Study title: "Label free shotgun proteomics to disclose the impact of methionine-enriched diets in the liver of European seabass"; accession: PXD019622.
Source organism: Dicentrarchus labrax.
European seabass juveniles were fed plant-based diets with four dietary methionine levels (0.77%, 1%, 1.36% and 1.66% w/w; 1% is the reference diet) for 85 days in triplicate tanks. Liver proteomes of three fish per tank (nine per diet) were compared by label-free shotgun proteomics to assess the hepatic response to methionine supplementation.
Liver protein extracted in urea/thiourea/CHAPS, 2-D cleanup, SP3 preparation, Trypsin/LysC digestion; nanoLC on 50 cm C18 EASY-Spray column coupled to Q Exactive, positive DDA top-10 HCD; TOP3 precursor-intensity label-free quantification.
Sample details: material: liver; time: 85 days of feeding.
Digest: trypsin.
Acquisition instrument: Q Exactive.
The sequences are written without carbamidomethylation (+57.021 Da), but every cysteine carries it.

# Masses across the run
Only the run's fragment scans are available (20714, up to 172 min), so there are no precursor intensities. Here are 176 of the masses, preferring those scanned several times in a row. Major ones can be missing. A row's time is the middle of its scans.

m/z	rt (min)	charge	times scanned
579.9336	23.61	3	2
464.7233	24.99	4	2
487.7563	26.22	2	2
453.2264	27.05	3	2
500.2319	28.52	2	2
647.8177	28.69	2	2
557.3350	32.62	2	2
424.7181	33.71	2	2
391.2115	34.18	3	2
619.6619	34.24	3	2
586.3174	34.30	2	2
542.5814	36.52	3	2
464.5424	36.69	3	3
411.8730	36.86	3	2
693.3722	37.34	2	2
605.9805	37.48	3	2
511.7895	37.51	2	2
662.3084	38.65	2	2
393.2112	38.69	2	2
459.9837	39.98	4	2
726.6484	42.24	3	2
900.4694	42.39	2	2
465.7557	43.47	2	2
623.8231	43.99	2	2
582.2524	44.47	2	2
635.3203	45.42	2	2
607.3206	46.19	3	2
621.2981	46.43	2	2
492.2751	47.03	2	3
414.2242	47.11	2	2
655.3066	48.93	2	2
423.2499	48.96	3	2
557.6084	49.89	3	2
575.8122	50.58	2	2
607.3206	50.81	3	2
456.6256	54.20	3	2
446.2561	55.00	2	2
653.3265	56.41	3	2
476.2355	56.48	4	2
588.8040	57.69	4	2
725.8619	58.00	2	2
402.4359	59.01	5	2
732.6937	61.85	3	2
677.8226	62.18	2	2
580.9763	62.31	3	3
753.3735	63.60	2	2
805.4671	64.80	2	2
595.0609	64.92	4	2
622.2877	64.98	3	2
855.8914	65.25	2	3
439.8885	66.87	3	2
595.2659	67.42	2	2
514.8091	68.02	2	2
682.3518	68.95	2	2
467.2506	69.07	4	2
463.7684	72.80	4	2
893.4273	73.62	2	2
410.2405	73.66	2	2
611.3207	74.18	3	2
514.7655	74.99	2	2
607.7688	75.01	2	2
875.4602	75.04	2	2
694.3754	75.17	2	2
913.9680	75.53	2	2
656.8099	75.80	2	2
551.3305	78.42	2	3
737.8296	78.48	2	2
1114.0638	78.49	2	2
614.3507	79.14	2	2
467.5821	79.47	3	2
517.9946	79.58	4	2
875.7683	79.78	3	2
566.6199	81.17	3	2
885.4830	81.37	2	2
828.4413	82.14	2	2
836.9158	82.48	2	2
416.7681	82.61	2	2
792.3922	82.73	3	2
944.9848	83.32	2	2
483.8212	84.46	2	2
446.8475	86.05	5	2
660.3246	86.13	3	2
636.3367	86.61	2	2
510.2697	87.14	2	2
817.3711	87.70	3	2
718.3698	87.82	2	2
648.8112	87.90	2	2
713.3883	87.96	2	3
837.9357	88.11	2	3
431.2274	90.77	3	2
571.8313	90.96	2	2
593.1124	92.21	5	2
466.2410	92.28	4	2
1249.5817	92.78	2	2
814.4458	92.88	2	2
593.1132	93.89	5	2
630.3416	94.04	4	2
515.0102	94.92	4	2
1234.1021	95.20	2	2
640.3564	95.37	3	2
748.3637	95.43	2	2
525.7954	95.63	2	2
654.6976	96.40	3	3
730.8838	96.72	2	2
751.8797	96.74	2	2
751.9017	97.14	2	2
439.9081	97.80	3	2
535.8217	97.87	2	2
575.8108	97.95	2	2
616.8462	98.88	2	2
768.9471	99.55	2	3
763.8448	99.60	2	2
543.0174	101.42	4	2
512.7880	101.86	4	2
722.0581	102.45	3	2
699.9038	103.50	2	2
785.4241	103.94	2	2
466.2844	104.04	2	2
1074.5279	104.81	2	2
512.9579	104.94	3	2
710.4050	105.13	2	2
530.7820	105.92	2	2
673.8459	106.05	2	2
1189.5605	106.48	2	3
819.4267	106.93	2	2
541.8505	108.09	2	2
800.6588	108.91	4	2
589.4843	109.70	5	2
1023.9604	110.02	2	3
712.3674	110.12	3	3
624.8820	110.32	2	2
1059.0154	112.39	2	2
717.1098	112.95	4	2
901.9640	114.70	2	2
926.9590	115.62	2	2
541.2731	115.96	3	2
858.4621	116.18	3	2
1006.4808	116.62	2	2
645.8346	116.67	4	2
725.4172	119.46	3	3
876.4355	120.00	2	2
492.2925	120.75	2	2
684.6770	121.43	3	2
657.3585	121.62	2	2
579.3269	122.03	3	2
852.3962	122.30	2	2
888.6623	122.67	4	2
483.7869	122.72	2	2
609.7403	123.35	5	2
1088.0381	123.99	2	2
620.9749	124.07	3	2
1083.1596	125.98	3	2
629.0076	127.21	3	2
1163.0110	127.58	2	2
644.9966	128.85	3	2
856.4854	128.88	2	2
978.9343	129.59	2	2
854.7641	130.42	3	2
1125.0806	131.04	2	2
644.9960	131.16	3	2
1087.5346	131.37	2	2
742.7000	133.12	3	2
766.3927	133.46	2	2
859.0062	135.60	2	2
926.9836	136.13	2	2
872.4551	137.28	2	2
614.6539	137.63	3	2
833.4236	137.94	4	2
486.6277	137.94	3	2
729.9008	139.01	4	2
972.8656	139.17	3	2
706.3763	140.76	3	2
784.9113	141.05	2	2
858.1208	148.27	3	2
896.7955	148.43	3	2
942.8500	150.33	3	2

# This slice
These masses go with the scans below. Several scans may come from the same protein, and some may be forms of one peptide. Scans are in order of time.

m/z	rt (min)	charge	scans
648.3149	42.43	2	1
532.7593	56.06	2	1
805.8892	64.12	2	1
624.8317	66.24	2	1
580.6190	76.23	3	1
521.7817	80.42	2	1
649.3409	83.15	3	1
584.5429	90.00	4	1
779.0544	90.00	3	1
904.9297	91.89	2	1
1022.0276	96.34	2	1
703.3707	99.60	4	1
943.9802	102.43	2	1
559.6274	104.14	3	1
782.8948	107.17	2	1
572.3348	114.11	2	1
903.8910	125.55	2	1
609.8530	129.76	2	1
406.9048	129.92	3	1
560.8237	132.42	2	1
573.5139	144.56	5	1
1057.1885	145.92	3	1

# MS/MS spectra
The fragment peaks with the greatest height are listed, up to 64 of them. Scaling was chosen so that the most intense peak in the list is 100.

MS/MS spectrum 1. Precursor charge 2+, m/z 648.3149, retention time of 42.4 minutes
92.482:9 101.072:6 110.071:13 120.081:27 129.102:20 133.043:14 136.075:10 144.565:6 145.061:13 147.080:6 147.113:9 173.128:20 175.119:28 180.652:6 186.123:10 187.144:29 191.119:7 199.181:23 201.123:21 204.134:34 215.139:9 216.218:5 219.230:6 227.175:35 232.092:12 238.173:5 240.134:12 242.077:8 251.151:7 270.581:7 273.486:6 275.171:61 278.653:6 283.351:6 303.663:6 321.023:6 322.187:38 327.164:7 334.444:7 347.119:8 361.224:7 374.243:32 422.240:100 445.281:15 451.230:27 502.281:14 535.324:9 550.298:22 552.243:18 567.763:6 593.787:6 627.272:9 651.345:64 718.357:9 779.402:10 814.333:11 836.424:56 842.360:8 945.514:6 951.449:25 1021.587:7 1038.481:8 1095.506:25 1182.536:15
Hits:
* LSGSDGQTVEFR - secure, 99%
Source protein: Low density lipoprotein receptor-related protein associated protein 1 (A0A8C4ERB4)
Matched peaks: [(651.345, "y5"), (836.424, "y7"), (322.187, "y2"), (175.119, "y1"), (451.230, "y3"), (120.081, "imm F"), (1095.506, "y10"), (951.449, "y8"), (550.298, "y4"), (201.123, "b2"), (173.128, "a2"), (1182.536, "y11"), (240.134, "b3-H2O"), (232.092, "internal-SGS"), (779.402, "y6"), (627.272, "b7-H2O"), (1038.481, "y9"), (347.119, "internal-SGSD"), (327.164, "b4-H2O"), (101.072, "imm Q")]

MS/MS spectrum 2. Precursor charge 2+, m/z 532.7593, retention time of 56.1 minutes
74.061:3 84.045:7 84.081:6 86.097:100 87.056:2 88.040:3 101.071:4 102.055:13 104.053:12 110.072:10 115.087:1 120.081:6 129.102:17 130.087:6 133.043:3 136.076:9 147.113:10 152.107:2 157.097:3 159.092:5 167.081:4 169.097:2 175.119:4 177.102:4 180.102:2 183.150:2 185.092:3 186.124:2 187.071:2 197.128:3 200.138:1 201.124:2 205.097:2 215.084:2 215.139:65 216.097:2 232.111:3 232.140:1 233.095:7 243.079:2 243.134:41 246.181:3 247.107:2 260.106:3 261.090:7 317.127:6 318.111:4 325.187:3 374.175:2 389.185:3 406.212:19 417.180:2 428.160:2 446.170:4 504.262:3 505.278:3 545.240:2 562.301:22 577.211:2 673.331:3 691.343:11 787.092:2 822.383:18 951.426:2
Hits:
* LEMEGVCVK - secure, 99%
Source protein: Tetratricopeptide repeat protein 38 (ttc38, A0A8P4K8A1)
Matched peaks: [(86.097, "imm L/I"), (215.139, "a2"), (243.134, "b2"), (562.301, "y5"), (406.212, "y3"), (822.383, "y7"), (129.102, "y1-H2O"), (102.055, "imm E"), (104.053, "imm M"), (691.343, "y6"), (147.113, "y1"), (84.045, "imm E-H2O"), (233.095, "internal-EM-CO"), (261.090, "internal-EM"), (84.081, "imm K-NH3"), (317.127, "internal-GVC"), (130.087, "y1-NH3"), (318.111, "internal-MEG"), (446.170, "internal-EGVC"), (246.181, "y2"), (133.043, "imm C(cam)"), (673.331, "y6-H2O"), (389.185, "y3-NH3"), (260.106, "internal-VC"), (157.097, "internal-GV"), (232.111, "internal-VC-CO"), (505.278, "y4"), (951.426, "y8"), (243.079, "internal-EM-H2O"), (374.175, "b3"), (417.180, "internal-MEGV"), (187.071, "internal-EG")]

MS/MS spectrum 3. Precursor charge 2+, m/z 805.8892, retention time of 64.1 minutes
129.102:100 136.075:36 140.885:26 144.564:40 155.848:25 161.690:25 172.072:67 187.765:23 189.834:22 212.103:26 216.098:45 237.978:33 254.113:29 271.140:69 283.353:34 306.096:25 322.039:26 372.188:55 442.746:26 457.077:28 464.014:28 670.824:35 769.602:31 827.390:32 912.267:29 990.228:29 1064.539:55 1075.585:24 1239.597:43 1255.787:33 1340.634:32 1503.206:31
Hits:
* NGVTPDSIEEMYKK - uncertain, 60%
* NGVTPDTVEEMYKK - outside chance, 30%
The fragments do not clearly separate these candidates.
Source protein: Large ribosomal subunit protein uL18 (LOC127350220, A0A8C4EIU4), if the peptide is right
Matched peaks, assuming the first: [(129.102, "y1-H2O"), (271.140, "b3"), (172.072, "b2"), (372.188, "b4"), (1239.597, "y10"), (136.075, "imm Y"), (670.824, "y11++"), (827.390, "y6"), (1340.634, "y11"), (254.113, "b3-NH3")]

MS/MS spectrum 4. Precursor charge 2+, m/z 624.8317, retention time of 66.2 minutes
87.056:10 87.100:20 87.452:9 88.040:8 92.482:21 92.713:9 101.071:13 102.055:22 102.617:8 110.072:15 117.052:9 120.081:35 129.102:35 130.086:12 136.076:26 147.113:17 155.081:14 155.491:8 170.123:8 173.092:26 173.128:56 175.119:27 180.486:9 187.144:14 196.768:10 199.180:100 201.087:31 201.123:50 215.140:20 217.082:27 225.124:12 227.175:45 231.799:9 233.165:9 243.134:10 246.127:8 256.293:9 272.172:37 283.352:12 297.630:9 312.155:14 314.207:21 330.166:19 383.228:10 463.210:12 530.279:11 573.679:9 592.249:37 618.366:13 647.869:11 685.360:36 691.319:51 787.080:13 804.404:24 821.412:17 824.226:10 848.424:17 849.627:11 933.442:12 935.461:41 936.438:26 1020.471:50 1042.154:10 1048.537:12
Hits:
* SILSYGVQEPR - secure, 99%
Source protein: E3 ubiquitin-protein ligase (ubr1, A0A8C4GMN2)
Matched peaks: [(173.128, "a2"), (201.123, "b2"), (935.461, "y8"), (272.172, "y2"), (685.360, "y6"), (175.119, "y1"), (136.076, "imm Y"), (102.055, "imm E"), (314.207, "b3"), (848.424, "y7"), (101.071, "imm Q"), (1048.537, "y9"), (383.228, "b4-H2O")]

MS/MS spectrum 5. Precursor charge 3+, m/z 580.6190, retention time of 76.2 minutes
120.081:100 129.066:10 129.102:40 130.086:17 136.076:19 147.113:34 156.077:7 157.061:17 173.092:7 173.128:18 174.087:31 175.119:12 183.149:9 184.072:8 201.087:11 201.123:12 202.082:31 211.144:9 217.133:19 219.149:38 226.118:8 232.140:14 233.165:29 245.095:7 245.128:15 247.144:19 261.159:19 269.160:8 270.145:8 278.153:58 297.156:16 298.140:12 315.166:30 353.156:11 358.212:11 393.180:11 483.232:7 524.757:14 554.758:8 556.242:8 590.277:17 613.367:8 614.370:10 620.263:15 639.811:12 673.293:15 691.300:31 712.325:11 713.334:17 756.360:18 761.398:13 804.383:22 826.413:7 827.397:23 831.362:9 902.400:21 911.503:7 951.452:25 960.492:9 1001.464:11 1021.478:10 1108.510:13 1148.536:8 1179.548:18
Hits:
* NSLFVASGHASLYDMK - secure, 99%
Source protein: Vitellogenin domain-containing protein (apobb.1, A0A8C4GX89)
Matched peaks: [(120.081, "imm F"), (278.153, "y2"), (129.102, "y1-H2O"), (219.149, "internal-FV-CO"), (147.113, "y1"), (174.087, "a2"), (202.082, "b2"), (315.166, "b3"), (233.165, "internal-LF-CO"), (827.397, "y7"), (261.159, "internal-LF"), (247.144, "internal-FV"), (136.076, "imm Y"), (756.360, "y6"), (1179.548, "y11"), (173.128, "internal-SL-CO"), (590.277, "y11++"), (130.086, "y1-NH3"), (297.156, "b3-H2O"), (1108.510, "y10"), (201.123, "internal-SL"), (639.811, "y12++"), (298.140, "b3-NH3"), (353.156, "internal-ASGH"), (393.180, "y3"), (1021.478, "y9"), (554.758, "y10++"), (556.242, "y4"), (184.072, "b2-H2O")]

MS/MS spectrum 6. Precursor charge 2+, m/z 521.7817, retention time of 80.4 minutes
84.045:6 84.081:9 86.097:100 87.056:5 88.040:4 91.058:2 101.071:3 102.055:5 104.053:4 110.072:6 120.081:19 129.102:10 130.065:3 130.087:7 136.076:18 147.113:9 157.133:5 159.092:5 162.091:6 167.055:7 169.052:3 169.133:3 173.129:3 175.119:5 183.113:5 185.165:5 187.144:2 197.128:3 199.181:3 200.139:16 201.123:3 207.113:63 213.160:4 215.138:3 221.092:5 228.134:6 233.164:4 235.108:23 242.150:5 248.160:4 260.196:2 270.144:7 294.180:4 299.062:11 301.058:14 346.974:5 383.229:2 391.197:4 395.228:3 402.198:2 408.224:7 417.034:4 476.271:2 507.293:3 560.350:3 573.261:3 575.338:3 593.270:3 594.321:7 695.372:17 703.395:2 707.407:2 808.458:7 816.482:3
Hits:
* SFITSVNFK - secure, 99%
Source protein: Vitellogenin domain-containing protein (apobb.1, A0A8C4GX89)
Matched peaks: [(86.097, "imm L/I"), (207.113, "a2"), (235.108, "b2"), (120.081, "imm F"), (695.372, "y6"), (129.102, "y1-H2O"), (84.081, "imm K-NH3"), (147.113, "y1"), (408.224, "y3"), (808.458, "y7"), (594.321, "y5"), (130.087, "y1-NH3"), (87.056, "imm N"), (294.180, "y2"), (391.197, "y3-NH3"), (215.138, "internal-IT"), (507.293, "y4"), (197.128, "internal-IT-H2O"), (402.198, "internal-TSVN"), (187.144, "internal-IT-CO")]
Likely interfering peptide: NLLQVDLTK/2 at m/z 522.31, with b2 228.134, y2 248.160, y4 476.271, y5 575.338, y6 703.395, y7 816.482

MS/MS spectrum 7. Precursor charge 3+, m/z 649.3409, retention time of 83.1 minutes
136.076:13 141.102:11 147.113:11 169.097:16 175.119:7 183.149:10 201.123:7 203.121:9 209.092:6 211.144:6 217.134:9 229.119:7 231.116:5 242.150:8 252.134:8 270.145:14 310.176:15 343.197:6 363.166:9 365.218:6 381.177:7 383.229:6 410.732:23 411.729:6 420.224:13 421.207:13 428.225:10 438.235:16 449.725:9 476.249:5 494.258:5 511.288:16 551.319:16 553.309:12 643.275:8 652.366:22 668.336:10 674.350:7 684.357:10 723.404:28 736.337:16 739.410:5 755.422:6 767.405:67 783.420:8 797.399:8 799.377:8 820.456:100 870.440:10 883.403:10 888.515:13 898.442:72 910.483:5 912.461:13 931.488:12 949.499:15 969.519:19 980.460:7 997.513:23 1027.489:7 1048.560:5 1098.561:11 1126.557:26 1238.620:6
Hits: no reliable match

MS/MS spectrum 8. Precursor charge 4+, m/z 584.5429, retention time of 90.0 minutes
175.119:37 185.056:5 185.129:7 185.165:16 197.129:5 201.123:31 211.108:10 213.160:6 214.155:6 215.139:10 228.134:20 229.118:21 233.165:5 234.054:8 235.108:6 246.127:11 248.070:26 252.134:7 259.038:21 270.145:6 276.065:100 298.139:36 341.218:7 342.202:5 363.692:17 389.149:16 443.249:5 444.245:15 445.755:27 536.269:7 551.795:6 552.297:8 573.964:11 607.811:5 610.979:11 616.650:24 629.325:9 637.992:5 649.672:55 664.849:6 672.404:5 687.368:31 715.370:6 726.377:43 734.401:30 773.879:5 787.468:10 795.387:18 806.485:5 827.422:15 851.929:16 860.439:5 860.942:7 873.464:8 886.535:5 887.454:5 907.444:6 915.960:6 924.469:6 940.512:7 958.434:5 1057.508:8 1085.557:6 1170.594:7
Hits:
* DCIVQLCTSRPDRPMAFLR - secure, 99%
Source protein: cAMP-dependent protein kinase type I-alpha regulatory subunit (A0A8C4NPW5)
Matched peaks: [(276.065, "b2"), (649.672, "y16+++"), (175.119, "y1"), (687.368, "y17+++"), (734.401, "y6"), (445.755, "y7++"), (248.070, "a2"), (616.650, "y15+++"), (228.134, "internal-VQ"), (795.387, "y13-NH3++"), (389.149, "b3"), (851.929, "y14-NH3++"), (185.165, "internal-IV-CO"), (573.964, "y14+++"), (552.297, "y9++ M+1"), (341.218, "internal-IVQ"), (860.942, "y14++ M+1"), (536.269, "y13+++"), (924.469, "y15++"), (551.795, "y9++"), (1085.557, "y9-NH3"), (664.849, "y11-NH3++"), (715.370, "y12-NH3++"), (915.960, "y15-NH3++"), (213.160, "internal-IV"), (860.439, "y14++")]
Likely interfering peptide: DILTPPDLER/2 at m/z 584.81, with b2 229.118, b3 342.202, b4 443.249, y5 629.325, y6 726.377, y7 827.422, y8 940.512

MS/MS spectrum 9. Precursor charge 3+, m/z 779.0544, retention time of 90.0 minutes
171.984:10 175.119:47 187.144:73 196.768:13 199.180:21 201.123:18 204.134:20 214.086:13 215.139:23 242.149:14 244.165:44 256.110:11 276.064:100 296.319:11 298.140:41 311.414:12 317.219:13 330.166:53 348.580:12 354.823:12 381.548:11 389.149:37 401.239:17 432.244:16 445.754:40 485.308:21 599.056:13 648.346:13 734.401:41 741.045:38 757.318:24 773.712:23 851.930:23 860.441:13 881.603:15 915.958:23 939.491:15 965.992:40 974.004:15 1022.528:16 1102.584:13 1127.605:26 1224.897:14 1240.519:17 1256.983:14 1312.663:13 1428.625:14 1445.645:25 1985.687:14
The same neutral mass as scan 8, in a different charge state and at about the same time. Recurring here: scan 8's b2, b3, y1, y6, y7++ and y14++.
Hits:
* DCIVQLCTSRPDRPMAFLR - probable, 90%
Source protein: cAMP-dependent protein kinase type I-alpha regulatory subunit (A0A8C4NPW5)
Matched peaks: [(276.064, "b2"), (175.119, "y1"), (734.401, "y6"), (445.754, "y7++"), (389.149, "b3"), (1445.645, "b12"), (915.958, "y15-NH3++"), (851.930, "y14-NH3++"), (974.004, "y16++"), (1428.625, "b12-NH3"), (860.441, "y14++"), (1102.584, "y9")]

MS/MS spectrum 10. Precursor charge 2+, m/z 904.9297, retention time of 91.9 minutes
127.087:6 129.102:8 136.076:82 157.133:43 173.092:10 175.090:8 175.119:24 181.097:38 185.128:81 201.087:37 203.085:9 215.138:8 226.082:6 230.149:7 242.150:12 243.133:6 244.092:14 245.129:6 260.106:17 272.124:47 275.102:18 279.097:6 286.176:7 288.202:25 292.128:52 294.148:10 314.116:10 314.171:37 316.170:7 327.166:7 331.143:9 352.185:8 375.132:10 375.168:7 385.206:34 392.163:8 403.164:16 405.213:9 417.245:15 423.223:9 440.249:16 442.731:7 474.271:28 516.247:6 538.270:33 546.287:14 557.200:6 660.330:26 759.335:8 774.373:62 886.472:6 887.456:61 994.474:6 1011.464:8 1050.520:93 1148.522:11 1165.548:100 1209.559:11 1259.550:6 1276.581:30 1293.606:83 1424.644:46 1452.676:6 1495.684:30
Hits:
* IAEAMQDYLNNEEIR - secure, 99%
Source protein: Vitellogenin domain-containing protein (apobb.1, A0A8C4GX89)
Matched peaks: [(1165.548, "y9"), (1050.520, "y8"), (1293.606, "y10"), (136.076, "imm Y"), (185.128, "b2"), (774.373, "y6"), (887.456, "y7"), (272.124, "internal-AEA"), (1424.644, "y11"), (157.133, "a2"), (201.087, "internal-AE"), (314.171, "b3"), (385.206, "b4"), (1276.581, "y10-NH3"), (1495.684, "y12"), (660.330, "y5"), (288.202, "y2"), (175.119, "y1"), (260.106, "internal-MQ"), (403.164, "internal-AEAM"), (417.245, "y3"), (546.287, "y4"), (244.092, "internal-QD"), (1148.522, "y9-NH3"), (173.092, "internal-AE-CO"), (375.132, "internal-MQD"), (203.085, "internal-AM"), (331.143, "internal-AMQ"), (175.090, "internal-AM-CO"), (759.335, "b7"), (215.138, "internal-EI-CO"), (286.176, "a3"), (516.247, "b5"), (243.133, "internal-EI"), (279.097, "internal-DY")]

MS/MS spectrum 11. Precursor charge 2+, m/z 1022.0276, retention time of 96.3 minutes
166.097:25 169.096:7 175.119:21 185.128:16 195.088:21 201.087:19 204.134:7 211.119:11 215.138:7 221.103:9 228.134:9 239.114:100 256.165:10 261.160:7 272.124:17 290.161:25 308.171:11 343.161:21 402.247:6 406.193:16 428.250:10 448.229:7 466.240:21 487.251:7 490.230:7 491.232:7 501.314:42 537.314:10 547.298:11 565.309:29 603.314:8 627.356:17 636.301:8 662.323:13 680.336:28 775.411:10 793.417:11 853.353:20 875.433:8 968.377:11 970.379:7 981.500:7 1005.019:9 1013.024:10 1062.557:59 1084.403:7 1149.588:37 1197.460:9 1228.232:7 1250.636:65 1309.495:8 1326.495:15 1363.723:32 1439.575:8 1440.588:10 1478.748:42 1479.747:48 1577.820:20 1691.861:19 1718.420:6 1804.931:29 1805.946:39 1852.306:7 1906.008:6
Hits:
* HTLNVDITSPTFTDVNLR - secure, 99%
Source protein: Vitellogenin domain-containing protein (apobb.1, A0A8C4GX89)
Matched peaks: [(239.114, "b2"), (1250.636, "y11"), (1062.557, "y9"), (1479.747, "y13 M+1"), (1478.748, "y13"), (501.314, "y4"), (1805.946, "y16 M+1"), (1149.588, "y10"), (1363.723, "y12"), (565.309, "b5"), (1804.931, "y16"), (680.336, "b6"), (466.240, "b4"), (175.119, "y1"), (1577.820, "y14"), (1691.861, "y15"), (662.323, "b6-H2O"), (793.417, "b7"), (547.298, "b5-H2O"), (211.119, "a2"), (1013.024, "p-H2O++"), (537.314, "a5"), (428.250, "internal-TLNV"), (775.411, "b7-H2O"), (228.134, "internal-LN"), (221.103, "b2-H2O"), (448.229, "b4-H2O"), (215.138, "internal-TL"), (981.500, "b9"), (402.247, "y3")]

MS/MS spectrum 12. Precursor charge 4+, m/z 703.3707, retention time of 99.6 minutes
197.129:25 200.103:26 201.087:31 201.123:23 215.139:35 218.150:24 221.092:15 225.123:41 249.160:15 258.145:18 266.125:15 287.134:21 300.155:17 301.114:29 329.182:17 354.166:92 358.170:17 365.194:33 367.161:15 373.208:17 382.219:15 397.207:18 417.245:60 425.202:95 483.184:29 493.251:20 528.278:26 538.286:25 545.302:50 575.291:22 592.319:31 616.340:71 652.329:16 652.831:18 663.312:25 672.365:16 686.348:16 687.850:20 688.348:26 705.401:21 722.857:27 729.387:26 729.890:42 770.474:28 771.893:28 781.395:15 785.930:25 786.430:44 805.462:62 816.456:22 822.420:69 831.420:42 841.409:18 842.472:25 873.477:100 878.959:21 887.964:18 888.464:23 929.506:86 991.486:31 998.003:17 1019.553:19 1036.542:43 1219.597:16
Hits:
* LNHQVLGFEHQASVTLYGLSAQAQAK - secure, 99%
Source protein: Vitellogenin domain-containing protein (apobb.1, A0A8C4GX89)
Matched peaks: [(873.477, "y9"), (616.340, "y6"), (822.420, "b23+++"), (417.245, "y4"), (545.302, "y5"), (1036.542, "y10"), (831.420, "b15++"), (215.139, "internal-TL"), (365.194, "b3"), (592.319, "b5"), (771.893, "b14-H2O++"), (722.857, "b13-NH3++"), (688.348, "b12++ M+1"), (528.278, "y5-NH3"), (200.103, "internal-QA"), (197.129, "internal-TL-H2O"), (218.150, "y2"), (888.464, "b16++ M+1"), (201.123, "y2-NH3"), (816.456, "y8"), (575.291, "b5-NH3"), (878.959, "b16-H2O++"), (287.134, "internal-QAS"), (705.401, "b6"), (687.850, "b12++"), (493.251, "b4"), (887.964, "b16++"), (652.831, "b11++ M+1"), (258.145, "internal-ASV"), (358.170, "internal-SAQA"), (998.003, "b18++"), (329.182, "y3-NH3"), (652.329, "b11++"), (686.348, "y7-NH3"), (221.092, "internal-YG"), (266.125, "internal-HQ")]
Likely interfering peptide: GQDLSQIMEEVR/2 at m/z 702.84, with b3 301.114, y5 663.312, y8 991.486, y10 1219.597

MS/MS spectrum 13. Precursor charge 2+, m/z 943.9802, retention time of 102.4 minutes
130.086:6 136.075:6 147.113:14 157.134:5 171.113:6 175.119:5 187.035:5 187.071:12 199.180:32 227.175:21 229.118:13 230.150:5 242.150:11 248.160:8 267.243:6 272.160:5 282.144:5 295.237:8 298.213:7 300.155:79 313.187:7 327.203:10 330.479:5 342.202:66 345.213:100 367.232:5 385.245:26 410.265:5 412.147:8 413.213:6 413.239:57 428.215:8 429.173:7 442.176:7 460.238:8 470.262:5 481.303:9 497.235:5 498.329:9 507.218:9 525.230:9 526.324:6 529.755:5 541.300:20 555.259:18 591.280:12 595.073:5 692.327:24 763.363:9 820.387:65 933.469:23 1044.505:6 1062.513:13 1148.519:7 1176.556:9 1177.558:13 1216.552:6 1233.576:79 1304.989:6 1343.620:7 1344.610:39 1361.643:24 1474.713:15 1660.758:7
Hits:
* ILDALQGNEIGATMDPTK - secure, 99%
Source protein: Vitellogenin domain-containing protein (apobb.1, A0A8C4GX89)
Matched peaks: [(345.213, "y3"), (1233.576, "y12"), (300.155, "internal-LDA"), (342.202, "b3"), (820.387, "y8"), (413.239, "b4"), (1344.610, "y13-NH3"), (199.180, "a2"), (385.245, "a4"), (692.327, "y6"), (1361.643, "y13"), (933.469, "y9"), (227.175, "b2"), (1474.713, "y14"), (147.113, "y1"), (229.118, "internal-LD"), (1062.513, "y10"), (187.071, "internal-DA"), (591.280, "y5"), (242.150, "internal-LQ"), (327.203, "y3-H2O"), (498.329, "a5"), (763.363, "y7"), (1176.556, "y11"), (428.215, "internal-DALQ"), (248.160, "y2"), (460.238, "y4"), (313.187, "internal-ALQ"), (1343.620, "y13-H2O"), (429.173, "internal-QGNE"), (526.324, "b5"), (130.086, "y1-NH3"), (171.113, "internal-IG"), (1044.505, "y10-H2O"), (413.213, "internal-LQGN"), (1216.552, "y12-NH3"), (230.150, "y2-H2O")]

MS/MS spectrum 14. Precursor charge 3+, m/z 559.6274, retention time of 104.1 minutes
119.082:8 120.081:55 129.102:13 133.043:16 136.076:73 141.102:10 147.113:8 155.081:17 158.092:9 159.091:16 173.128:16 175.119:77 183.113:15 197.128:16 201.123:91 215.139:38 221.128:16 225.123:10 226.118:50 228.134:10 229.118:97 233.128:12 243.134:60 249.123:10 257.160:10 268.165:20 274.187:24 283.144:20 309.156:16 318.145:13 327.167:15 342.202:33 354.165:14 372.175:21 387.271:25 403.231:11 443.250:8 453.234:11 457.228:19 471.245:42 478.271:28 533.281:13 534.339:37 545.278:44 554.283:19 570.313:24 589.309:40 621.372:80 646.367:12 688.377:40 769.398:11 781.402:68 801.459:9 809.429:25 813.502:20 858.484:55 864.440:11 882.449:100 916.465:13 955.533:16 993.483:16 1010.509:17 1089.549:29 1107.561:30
Hits:
* VEIEVPQTCSFIVR - secure, 99%
Source protein: Vitellogenin domain-containing protein (apobb.1, A0A8C4GX89)
Matched peaks: [(882.449, "y7"), (229.118, "b2"), (201.123, "a2"), (621.372, "y5"), (175.119, "y1"), (781.402, "y6"), (243.134, "internal-EI"), (120.081, "imm F"), (226.118, "internal-PQ"), (545.278, "y9-H2O++"), (471.245, "b4"), (215.139, "internal-EI-CO"), (534.339, "y4"), (342.202, "b3"), (1107.561, "y9"), (1089.549, "y9-H2O"), (387.271, "y3"), (274.187, "y2"), (570.313, "b5"), (372.175, "internal-EIE"), (554.283, "y9++"), (1010.509, "y8"), (133.043, "imm C(cam)"), (197.128, "internal-VP"), (309.156, "internal-PQT-H2O"), (993.483, "y8-NH3"), (327.167, "internal-PQT"), (354.165, "internal-EIE-H2O"), (864.440, "y7-H2O"), (453.234, "b4-H2O"), (257.160, "y2-NH3"), (225.123, "internal-EI-H2O"), (158.092, "y1-NH3"), (443.250, "a4")]

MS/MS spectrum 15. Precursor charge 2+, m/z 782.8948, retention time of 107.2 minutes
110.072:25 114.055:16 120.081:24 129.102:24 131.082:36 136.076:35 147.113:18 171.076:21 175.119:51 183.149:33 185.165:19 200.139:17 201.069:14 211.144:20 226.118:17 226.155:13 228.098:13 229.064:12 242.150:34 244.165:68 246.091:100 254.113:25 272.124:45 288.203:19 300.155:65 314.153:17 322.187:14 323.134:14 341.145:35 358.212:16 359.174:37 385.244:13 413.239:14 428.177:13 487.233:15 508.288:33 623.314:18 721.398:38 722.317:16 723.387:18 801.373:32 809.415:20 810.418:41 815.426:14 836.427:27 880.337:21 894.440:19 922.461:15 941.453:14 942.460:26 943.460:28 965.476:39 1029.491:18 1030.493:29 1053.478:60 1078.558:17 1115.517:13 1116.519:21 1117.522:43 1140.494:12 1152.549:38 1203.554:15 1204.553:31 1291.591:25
Hits:
* MNLQIAYNMEIPK - secure, 99%
Source protein: Vitellogenin domain-containing protein (apobb.1, A0A8C4GX89)
Matched peaks: [(246.091, "b2"), (244.165, "y2"), (965.476, "y8"), (359.174, "b3"), (136.076, "imm Y"), (129.102, "y1-H2O"), (894.440, "y7"), (147.113, "y1"), (1078.558, "y9"), (487.233, "b4"), (226.155, "y2-H2O"), (229.064, "b2-NH3")]

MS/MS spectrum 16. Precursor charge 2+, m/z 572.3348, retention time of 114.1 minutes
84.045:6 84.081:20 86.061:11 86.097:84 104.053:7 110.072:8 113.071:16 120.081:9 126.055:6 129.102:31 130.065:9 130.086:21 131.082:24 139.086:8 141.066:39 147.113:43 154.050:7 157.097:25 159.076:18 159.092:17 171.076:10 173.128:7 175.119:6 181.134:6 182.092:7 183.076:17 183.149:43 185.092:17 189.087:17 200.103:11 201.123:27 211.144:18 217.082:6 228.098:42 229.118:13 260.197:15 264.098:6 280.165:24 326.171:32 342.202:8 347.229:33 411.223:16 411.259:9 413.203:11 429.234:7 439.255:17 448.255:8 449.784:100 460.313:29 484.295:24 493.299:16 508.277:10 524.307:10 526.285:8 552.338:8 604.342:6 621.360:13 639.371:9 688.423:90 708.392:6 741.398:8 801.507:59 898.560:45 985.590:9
Hits:
* GTSPLDILSIK - secure, 99%
Source protein: Vitellogenin domain-containing protein (apobb.1, A0A8C4GX89)
Matched peaks: [(449.784, "y8++"), (688.423, "y6"), (86.097, "imm L/I"), (801.507, "y7"), (898.560, "y8"), (183.149, "internal-PL-CO"), (147.113, "y1"), (228.098, "b3-H2O"), (141.066, "b2-H2O"), (347.229, "y3"), (326.171, "internal-PLD"), (129.102, "y1-H2O"), (460.313, "y4"), (201.123, "internal-LS"), (157.097, "internal-SP-CO"), (131.082, "a2"), (484.295, "y9-H2O++"), (130.086, "y1-NH3"), (84.081, "imm K-NH3"), (211.144, "internal-PL"), (159.076, "b2"), (439.255, "internal-PLDI"), (189.087, "internal-TS"), (185.092, "internal-SP"), (493.299, "y9++"), (260.197, "y2"), (229.118, "internal-LD"), (413.203, "internal-SPLD"), (171.076, "internal-TS-H2O"), (985.590, "y9"), (639.371, "internal-PLDILS"), (342.202, "internal-LDI"), (552.338, "internal-PLDIL"), (173.128, "internal-LS-CO"), (429.234, "internal-DILS")]

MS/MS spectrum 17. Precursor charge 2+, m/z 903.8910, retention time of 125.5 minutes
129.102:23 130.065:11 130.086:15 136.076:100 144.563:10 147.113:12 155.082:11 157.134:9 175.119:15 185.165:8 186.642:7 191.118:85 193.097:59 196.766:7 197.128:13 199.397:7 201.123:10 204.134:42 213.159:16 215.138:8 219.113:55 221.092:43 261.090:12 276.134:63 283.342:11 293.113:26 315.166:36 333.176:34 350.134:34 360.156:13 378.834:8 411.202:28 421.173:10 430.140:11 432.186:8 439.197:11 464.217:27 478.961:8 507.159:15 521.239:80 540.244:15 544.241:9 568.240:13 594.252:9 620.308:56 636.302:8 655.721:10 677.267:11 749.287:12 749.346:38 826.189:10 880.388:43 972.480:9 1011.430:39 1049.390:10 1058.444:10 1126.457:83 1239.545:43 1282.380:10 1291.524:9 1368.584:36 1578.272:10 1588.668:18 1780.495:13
Hits:
* AFGYEIDMMEVGMEGK - secure, 99%
Source protein: Vitellogenin domain-containing protein (apobb.1, A0A8C4GX89)
Matched peaks: [(136.076, "imm Y"), (191.118, "a2"), (1126.457, "y10"), (521.239, "y5"), (276.134, "b3"), (193.097, "internal-GY-CO"), (620.308, "y6"), (219.113, "b2"), (1239.545, "y11"), (221.092, "internal-GY"), (880.388, "y8"), (204.134, "y2"), (1011.430, "y9"), (749.346, "y7"), (315.166, "y3-H2O"), (1368.584, "y12"), (350.134, "internal-GYE"), (333.176, "y3"), (411.202, "a4"), (464.217, "y4"), (293.113, "internal-YE"), (129.102, "y1-H2O"), (1588.668, "y14"), (540.244, "a5"), (130.086, "y1-NH3"), (507.159, "internal-DMME"), (568.240, "b5"), (360.156, "internal-IDM"), (261.090, "internal-ME"), (147.113, "y1"), (439.197, "b4"), (432.186, "y8-NH3++")]

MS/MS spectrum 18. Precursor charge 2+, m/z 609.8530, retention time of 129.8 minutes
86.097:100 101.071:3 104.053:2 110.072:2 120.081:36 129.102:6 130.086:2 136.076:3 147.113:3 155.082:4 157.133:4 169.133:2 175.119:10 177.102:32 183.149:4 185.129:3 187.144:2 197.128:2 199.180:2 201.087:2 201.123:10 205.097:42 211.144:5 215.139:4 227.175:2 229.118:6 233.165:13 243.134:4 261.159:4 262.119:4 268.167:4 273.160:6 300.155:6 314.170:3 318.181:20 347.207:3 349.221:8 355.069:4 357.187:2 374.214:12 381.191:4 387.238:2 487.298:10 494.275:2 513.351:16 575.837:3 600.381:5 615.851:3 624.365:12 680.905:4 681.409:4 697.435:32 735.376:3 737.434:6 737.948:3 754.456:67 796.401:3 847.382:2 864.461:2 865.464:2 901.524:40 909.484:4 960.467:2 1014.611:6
Hits:
* GFLFGPLLAQR - secure, 99%
Source protein: Adenine phosphoribosyltransferase (aprt, A0A8P4GEQ2)
Matched peaks: [(86.097, "imm L/I"), (754.456, "y7"), (205.097, "b2"), (901.524, "y8"), (120.081, "imm F"), (697.435, "y6"), (177.102, "a2"), (318.181, "b3"), (233.165, "internal-FL-CO"), (374.214, "y3"), (487.298, "y4"), (175.119, "y1"), (349.221, "y6++"), (737.434, "y7-NH3"), (1014.611, "y9"), (211.144, "internal-PL"), (600.381, "y5"), (157.133, "internal-LA-CO"), (268.167, "internal-GPL"), (155.082, "internal-GP"), (261.159, "internal-FL"), (183.149, "internal-PL-CO"), (185.129, "internal-LA"), (101.071, "imm Q"), (357.187, "y3-NH3"), (199.180, "internal-LL-CO"), (227.175, "internal-LL")]

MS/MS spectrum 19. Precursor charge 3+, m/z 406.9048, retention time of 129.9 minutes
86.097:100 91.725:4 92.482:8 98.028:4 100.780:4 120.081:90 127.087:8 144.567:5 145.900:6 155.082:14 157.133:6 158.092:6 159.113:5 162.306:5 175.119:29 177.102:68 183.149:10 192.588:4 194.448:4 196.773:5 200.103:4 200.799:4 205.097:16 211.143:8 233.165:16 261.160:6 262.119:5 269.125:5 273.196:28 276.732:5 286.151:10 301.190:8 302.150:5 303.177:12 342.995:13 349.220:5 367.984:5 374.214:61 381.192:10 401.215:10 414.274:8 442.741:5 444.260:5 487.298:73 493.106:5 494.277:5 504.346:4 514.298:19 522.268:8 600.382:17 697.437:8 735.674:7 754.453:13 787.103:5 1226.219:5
The same neutral mass as scan 18, in a different charge state and at about the same time. Shared peaks include that scan's b2, y1, y3, y4, y5, y6, y6++ and y7.
Hits:
* GFLFGPLLAQR - secure, 99%
Source protein: Adenine phosphoribosyltransferase (aprt, A0A8P4GEQ2)
Matched peaks: [(86.097, "imm L/I"), (120.081, "imm F"), (487.298, "y4"), (177.102, "a2"), (374.214, "y3"), (175.119, "y1"), (600.382, "y5"), (205.097, "b2"), (233.165, "internal-FL-CO"), (155.082, "internal-GP"), (754.453, "y7"), (303.177, "y2"), (183.149, "internal-PL-CO"), (286.151, "y2-NH3"), (697.437, "y6"), (522.268, "b5"), (127.087, "internal-GP-CO"), (211.143, "internal-PL"), (261.160, "internal-FL"), (158.092, "y1-NH3"), (494.277, "a5"), (302.150, "internal-FGP"), (349.220, "y6++"), (200.103, "internal-AQ")]

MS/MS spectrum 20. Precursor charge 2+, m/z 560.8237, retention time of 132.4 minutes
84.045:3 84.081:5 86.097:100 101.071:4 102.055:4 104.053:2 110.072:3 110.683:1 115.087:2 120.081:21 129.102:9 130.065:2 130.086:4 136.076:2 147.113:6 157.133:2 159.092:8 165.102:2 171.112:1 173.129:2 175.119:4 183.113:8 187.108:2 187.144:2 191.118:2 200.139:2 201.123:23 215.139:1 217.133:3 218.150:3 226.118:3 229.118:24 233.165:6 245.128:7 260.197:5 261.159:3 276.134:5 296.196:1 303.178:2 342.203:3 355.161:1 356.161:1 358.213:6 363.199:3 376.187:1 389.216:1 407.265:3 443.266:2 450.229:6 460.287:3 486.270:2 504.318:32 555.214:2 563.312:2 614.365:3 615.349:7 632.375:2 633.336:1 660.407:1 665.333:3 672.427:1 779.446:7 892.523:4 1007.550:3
Hits:
* IDLFQPFLK - secure, 99%
Source protein: Rho GTPase-activating protein 35 (arhgap35a, A0A8C4GEF6)
Matched peaks: [(86.097, "imm L/I"), (504.318, "y4"), (229.118, "b2"), (201.123, "a2"), (120.081, "imm F"), (129.102, "y1-H2O"), (615.349, "y5-NH3"), (245.128, "internal-PF"), (779.446, "y6"), (147.113, "y1"), (358.213, "internal-PFL"), (233.165, "internal-LF-CO"), (276.134, "internal-FQ"), (260.197, "y2"), (84.081, "imm K-NH3"), (892.523, "y7"), (101.071, "imm Q"), (130.086, "y1-NH3"), (1007.550, "y8"), (342.203, "b3"), (407.265, "y3"), (217.133, "internal-PF-CO"), (84.045, "imm Q-NH3"), (261.159, "internal-LF"), (226.118, "internal-QP"), (632.375, "y5"), (486.270, "internal-LFQP"), (376.187, "internal-DLF"), (389.216, "internal-LFQ")]

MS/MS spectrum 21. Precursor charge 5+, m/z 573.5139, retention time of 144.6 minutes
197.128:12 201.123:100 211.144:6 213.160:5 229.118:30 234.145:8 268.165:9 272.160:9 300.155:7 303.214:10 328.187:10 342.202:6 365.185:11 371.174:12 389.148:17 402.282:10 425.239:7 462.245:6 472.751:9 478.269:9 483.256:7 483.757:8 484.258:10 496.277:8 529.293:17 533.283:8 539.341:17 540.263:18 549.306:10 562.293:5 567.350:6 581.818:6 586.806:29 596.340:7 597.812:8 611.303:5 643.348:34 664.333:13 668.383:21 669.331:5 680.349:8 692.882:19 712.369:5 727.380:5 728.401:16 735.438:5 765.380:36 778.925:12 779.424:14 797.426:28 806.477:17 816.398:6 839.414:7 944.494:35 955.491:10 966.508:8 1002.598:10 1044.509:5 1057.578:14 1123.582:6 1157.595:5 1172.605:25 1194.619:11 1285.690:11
Hits:
* DICPILKDPAALTAVIDLFEEHVRK - secure, 99%
Source protein: Adenine phosphoribosyltransferase (aprt, A0A8P4GEQ2)
Matched peaks: [(201.123, "a2"), (944.494, "y7"), (643.348, "y10++"), (229.118, "b2"), (586.806, "y9++"), (797.426, "y6"), (1172.605, "y9"), (668.383, "y5"), (692.882, "y11++"), (389.148, "b3"), (539.341, "y4"), (529.293, "y8++"), (728.401, "y12++"), (1057.578, "y8"), (779.424, "y13++ M+1"), (778.925, "y13++"), (371.174, "internal-ICP"), (1285.690, "y10"), (1194.619, "b11"), (955.491, "b8"), (303.214, "y2"), (484.258, "internal-ICPI"), (328.187, "internal-VID"), (402.282, "y3"), (472.751, "y7++"), (272.160, "internal-TAV"), (597.812, "b11++"), (211.144, "internal-PI"), (1123.582, "b10"), (567.350, "internal-PILKD"), (342.202, "internal-IDL"), (213.160, "internal-VI"), (562.293, "b10++"), (712.369, "b6")]

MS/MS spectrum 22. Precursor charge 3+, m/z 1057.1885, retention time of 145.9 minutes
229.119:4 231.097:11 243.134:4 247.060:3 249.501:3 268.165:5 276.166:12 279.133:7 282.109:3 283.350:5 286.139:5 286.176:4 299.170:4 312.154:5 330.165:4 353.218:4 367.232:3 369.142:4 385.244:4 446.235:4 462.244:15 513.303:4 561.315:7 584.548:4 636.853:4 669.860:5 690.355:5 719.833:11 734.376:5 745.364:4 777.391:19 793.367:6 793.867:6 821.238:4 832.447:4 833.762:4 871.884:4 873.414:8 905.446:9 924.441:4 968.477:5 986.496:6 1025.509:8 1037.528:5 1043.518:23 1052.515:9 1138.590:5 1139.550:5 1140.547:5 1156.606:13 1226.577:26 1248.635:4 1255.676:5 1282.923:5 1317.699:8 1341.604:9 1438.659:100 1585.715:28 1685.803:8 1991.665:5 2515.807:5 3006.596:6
Hits:
* LTAVQACELGLVTEVFPDSSFQSEVWTR - secure, 99%
Source protein: ACB domain-containing protein (eci2, A0A8P4KHU5)
Matched peaks: [(1438.659, "y12"), (1585.715, "y13"), (1226.577, "y10"), (1043.518, "b10"), (777.391, "y6"), (462.244, "y3"), (1156.606, "b11"), (276.166, "y2"), (231.097, "internal-TE"), (719.833, "y12++"), (1341.604, "y11"), (905.446, "y7"), (1052.515, "y8"), (873.414, "b8"), (1025.509, "b10-H2O"), (561.315, "y4"), (793.867, "y13++ M+1"), (793.367, "y13++"), (986.496, "b9"), (690.355, "y5"), (1140.547, "y9 M+1"), (312.154, "internal-VTE-H2O"), (1139.550, "y9"), (1255.676, "b12"), (268.165, "b3-H2O"), (1138.590, "b11-H2O"), (385.244, "b4"), (513.303, "b5"), (330.165, "internal-VTE"), (243.134, "internal-EL"), (286.176, "b3"), (299.170, "internal-AVQ"), (229.119, "internal-EV"), (367.232, "b4-H2O")]

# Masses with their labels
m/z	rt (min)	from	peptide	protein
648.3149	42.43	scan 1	LSGSDGQTVEFR	Low density lipoprotein receptor-related protein associated protein 1 (A0A8C4ERB4)
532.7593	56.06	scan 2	LEMEGVCVK	ttc38
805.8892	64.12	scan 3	NGVTPDSIEEMYKK (uncertain)	Large ribosomal subunit protein uL18 (A0A8C4EIU4), if the peptide is right
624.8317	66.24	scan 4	SILSYGVQEPR	ubr1
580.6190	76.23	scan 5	NSLFVASGHASLYDMK	apobb.1
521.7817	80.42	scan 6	SFITSVNFK	apobb.1
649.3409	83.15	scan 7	no label	-
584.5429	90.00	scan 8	DCIVQLCTSRPDRPMAFLR	cAMP-dependent protein kinase type I-alpha regulatory subunit (A0A8C4NPW5)
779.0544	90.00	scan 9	DCIVQLCTSRPDRPMAFLR	cAMP-dependent protein kinase type I-alpha regulatory subunit (A0A8C4NPW5)
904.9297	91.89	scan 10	IAEAMQDYLNNEEIR	apobb.1
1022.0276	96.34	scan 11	HTLNVDITSPTFTDVNLR	apobb.1
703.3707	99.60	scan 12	LNHQVLGFEHQASVTLYGLSAQAQAK	apobb.1
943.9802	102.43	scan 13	ILDALQGNEIGATMDPTK	apobb.1
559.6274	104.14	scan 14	VEIEVPQTCSFIVR	apobb.1
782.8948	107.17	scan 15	MNLQIAYNMEIPK	apobb.1
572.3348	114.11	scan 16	GTSPLDILSIK	apobb.1
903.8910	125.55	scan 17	AFGYEIDMMEVGMEGK	apobb.1
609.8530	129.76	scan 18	GFLFGPLLAQR	aprt
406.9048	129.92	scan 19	GFLFGPLLAQR	aprt
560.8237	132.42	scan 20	IDLFQPFLK	arhgap35a
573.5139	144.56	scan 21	DICPILKDPAALTAVIDLFEEHVRK	aprt
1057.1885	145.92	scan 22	LTAVQACELGLVTEVFPDSSFQSEVWTR	eci2

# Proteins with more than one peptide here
- Scans 5, 6, 10, 11, 12, 13, 14, 15, 16 and 17: 10 peptides of Vitellogenin domain-containing protein (apobb.1, A0A8C4GX89). These scans cover residues 68-81, 598-615, 649-664, 1346-1356, 1961-1975, 2147-2155, 2656-2681, 2821-2836, 3418-3435 and 3498-3510 of its 3807 residues.
- Scans 18, 19 and 21: 2 peptides of Adenine phosphoribosyltransferase (aprt, A0A8P4GEQ2). These scans cover residues 31-55 and 70-80 of its 181 residues.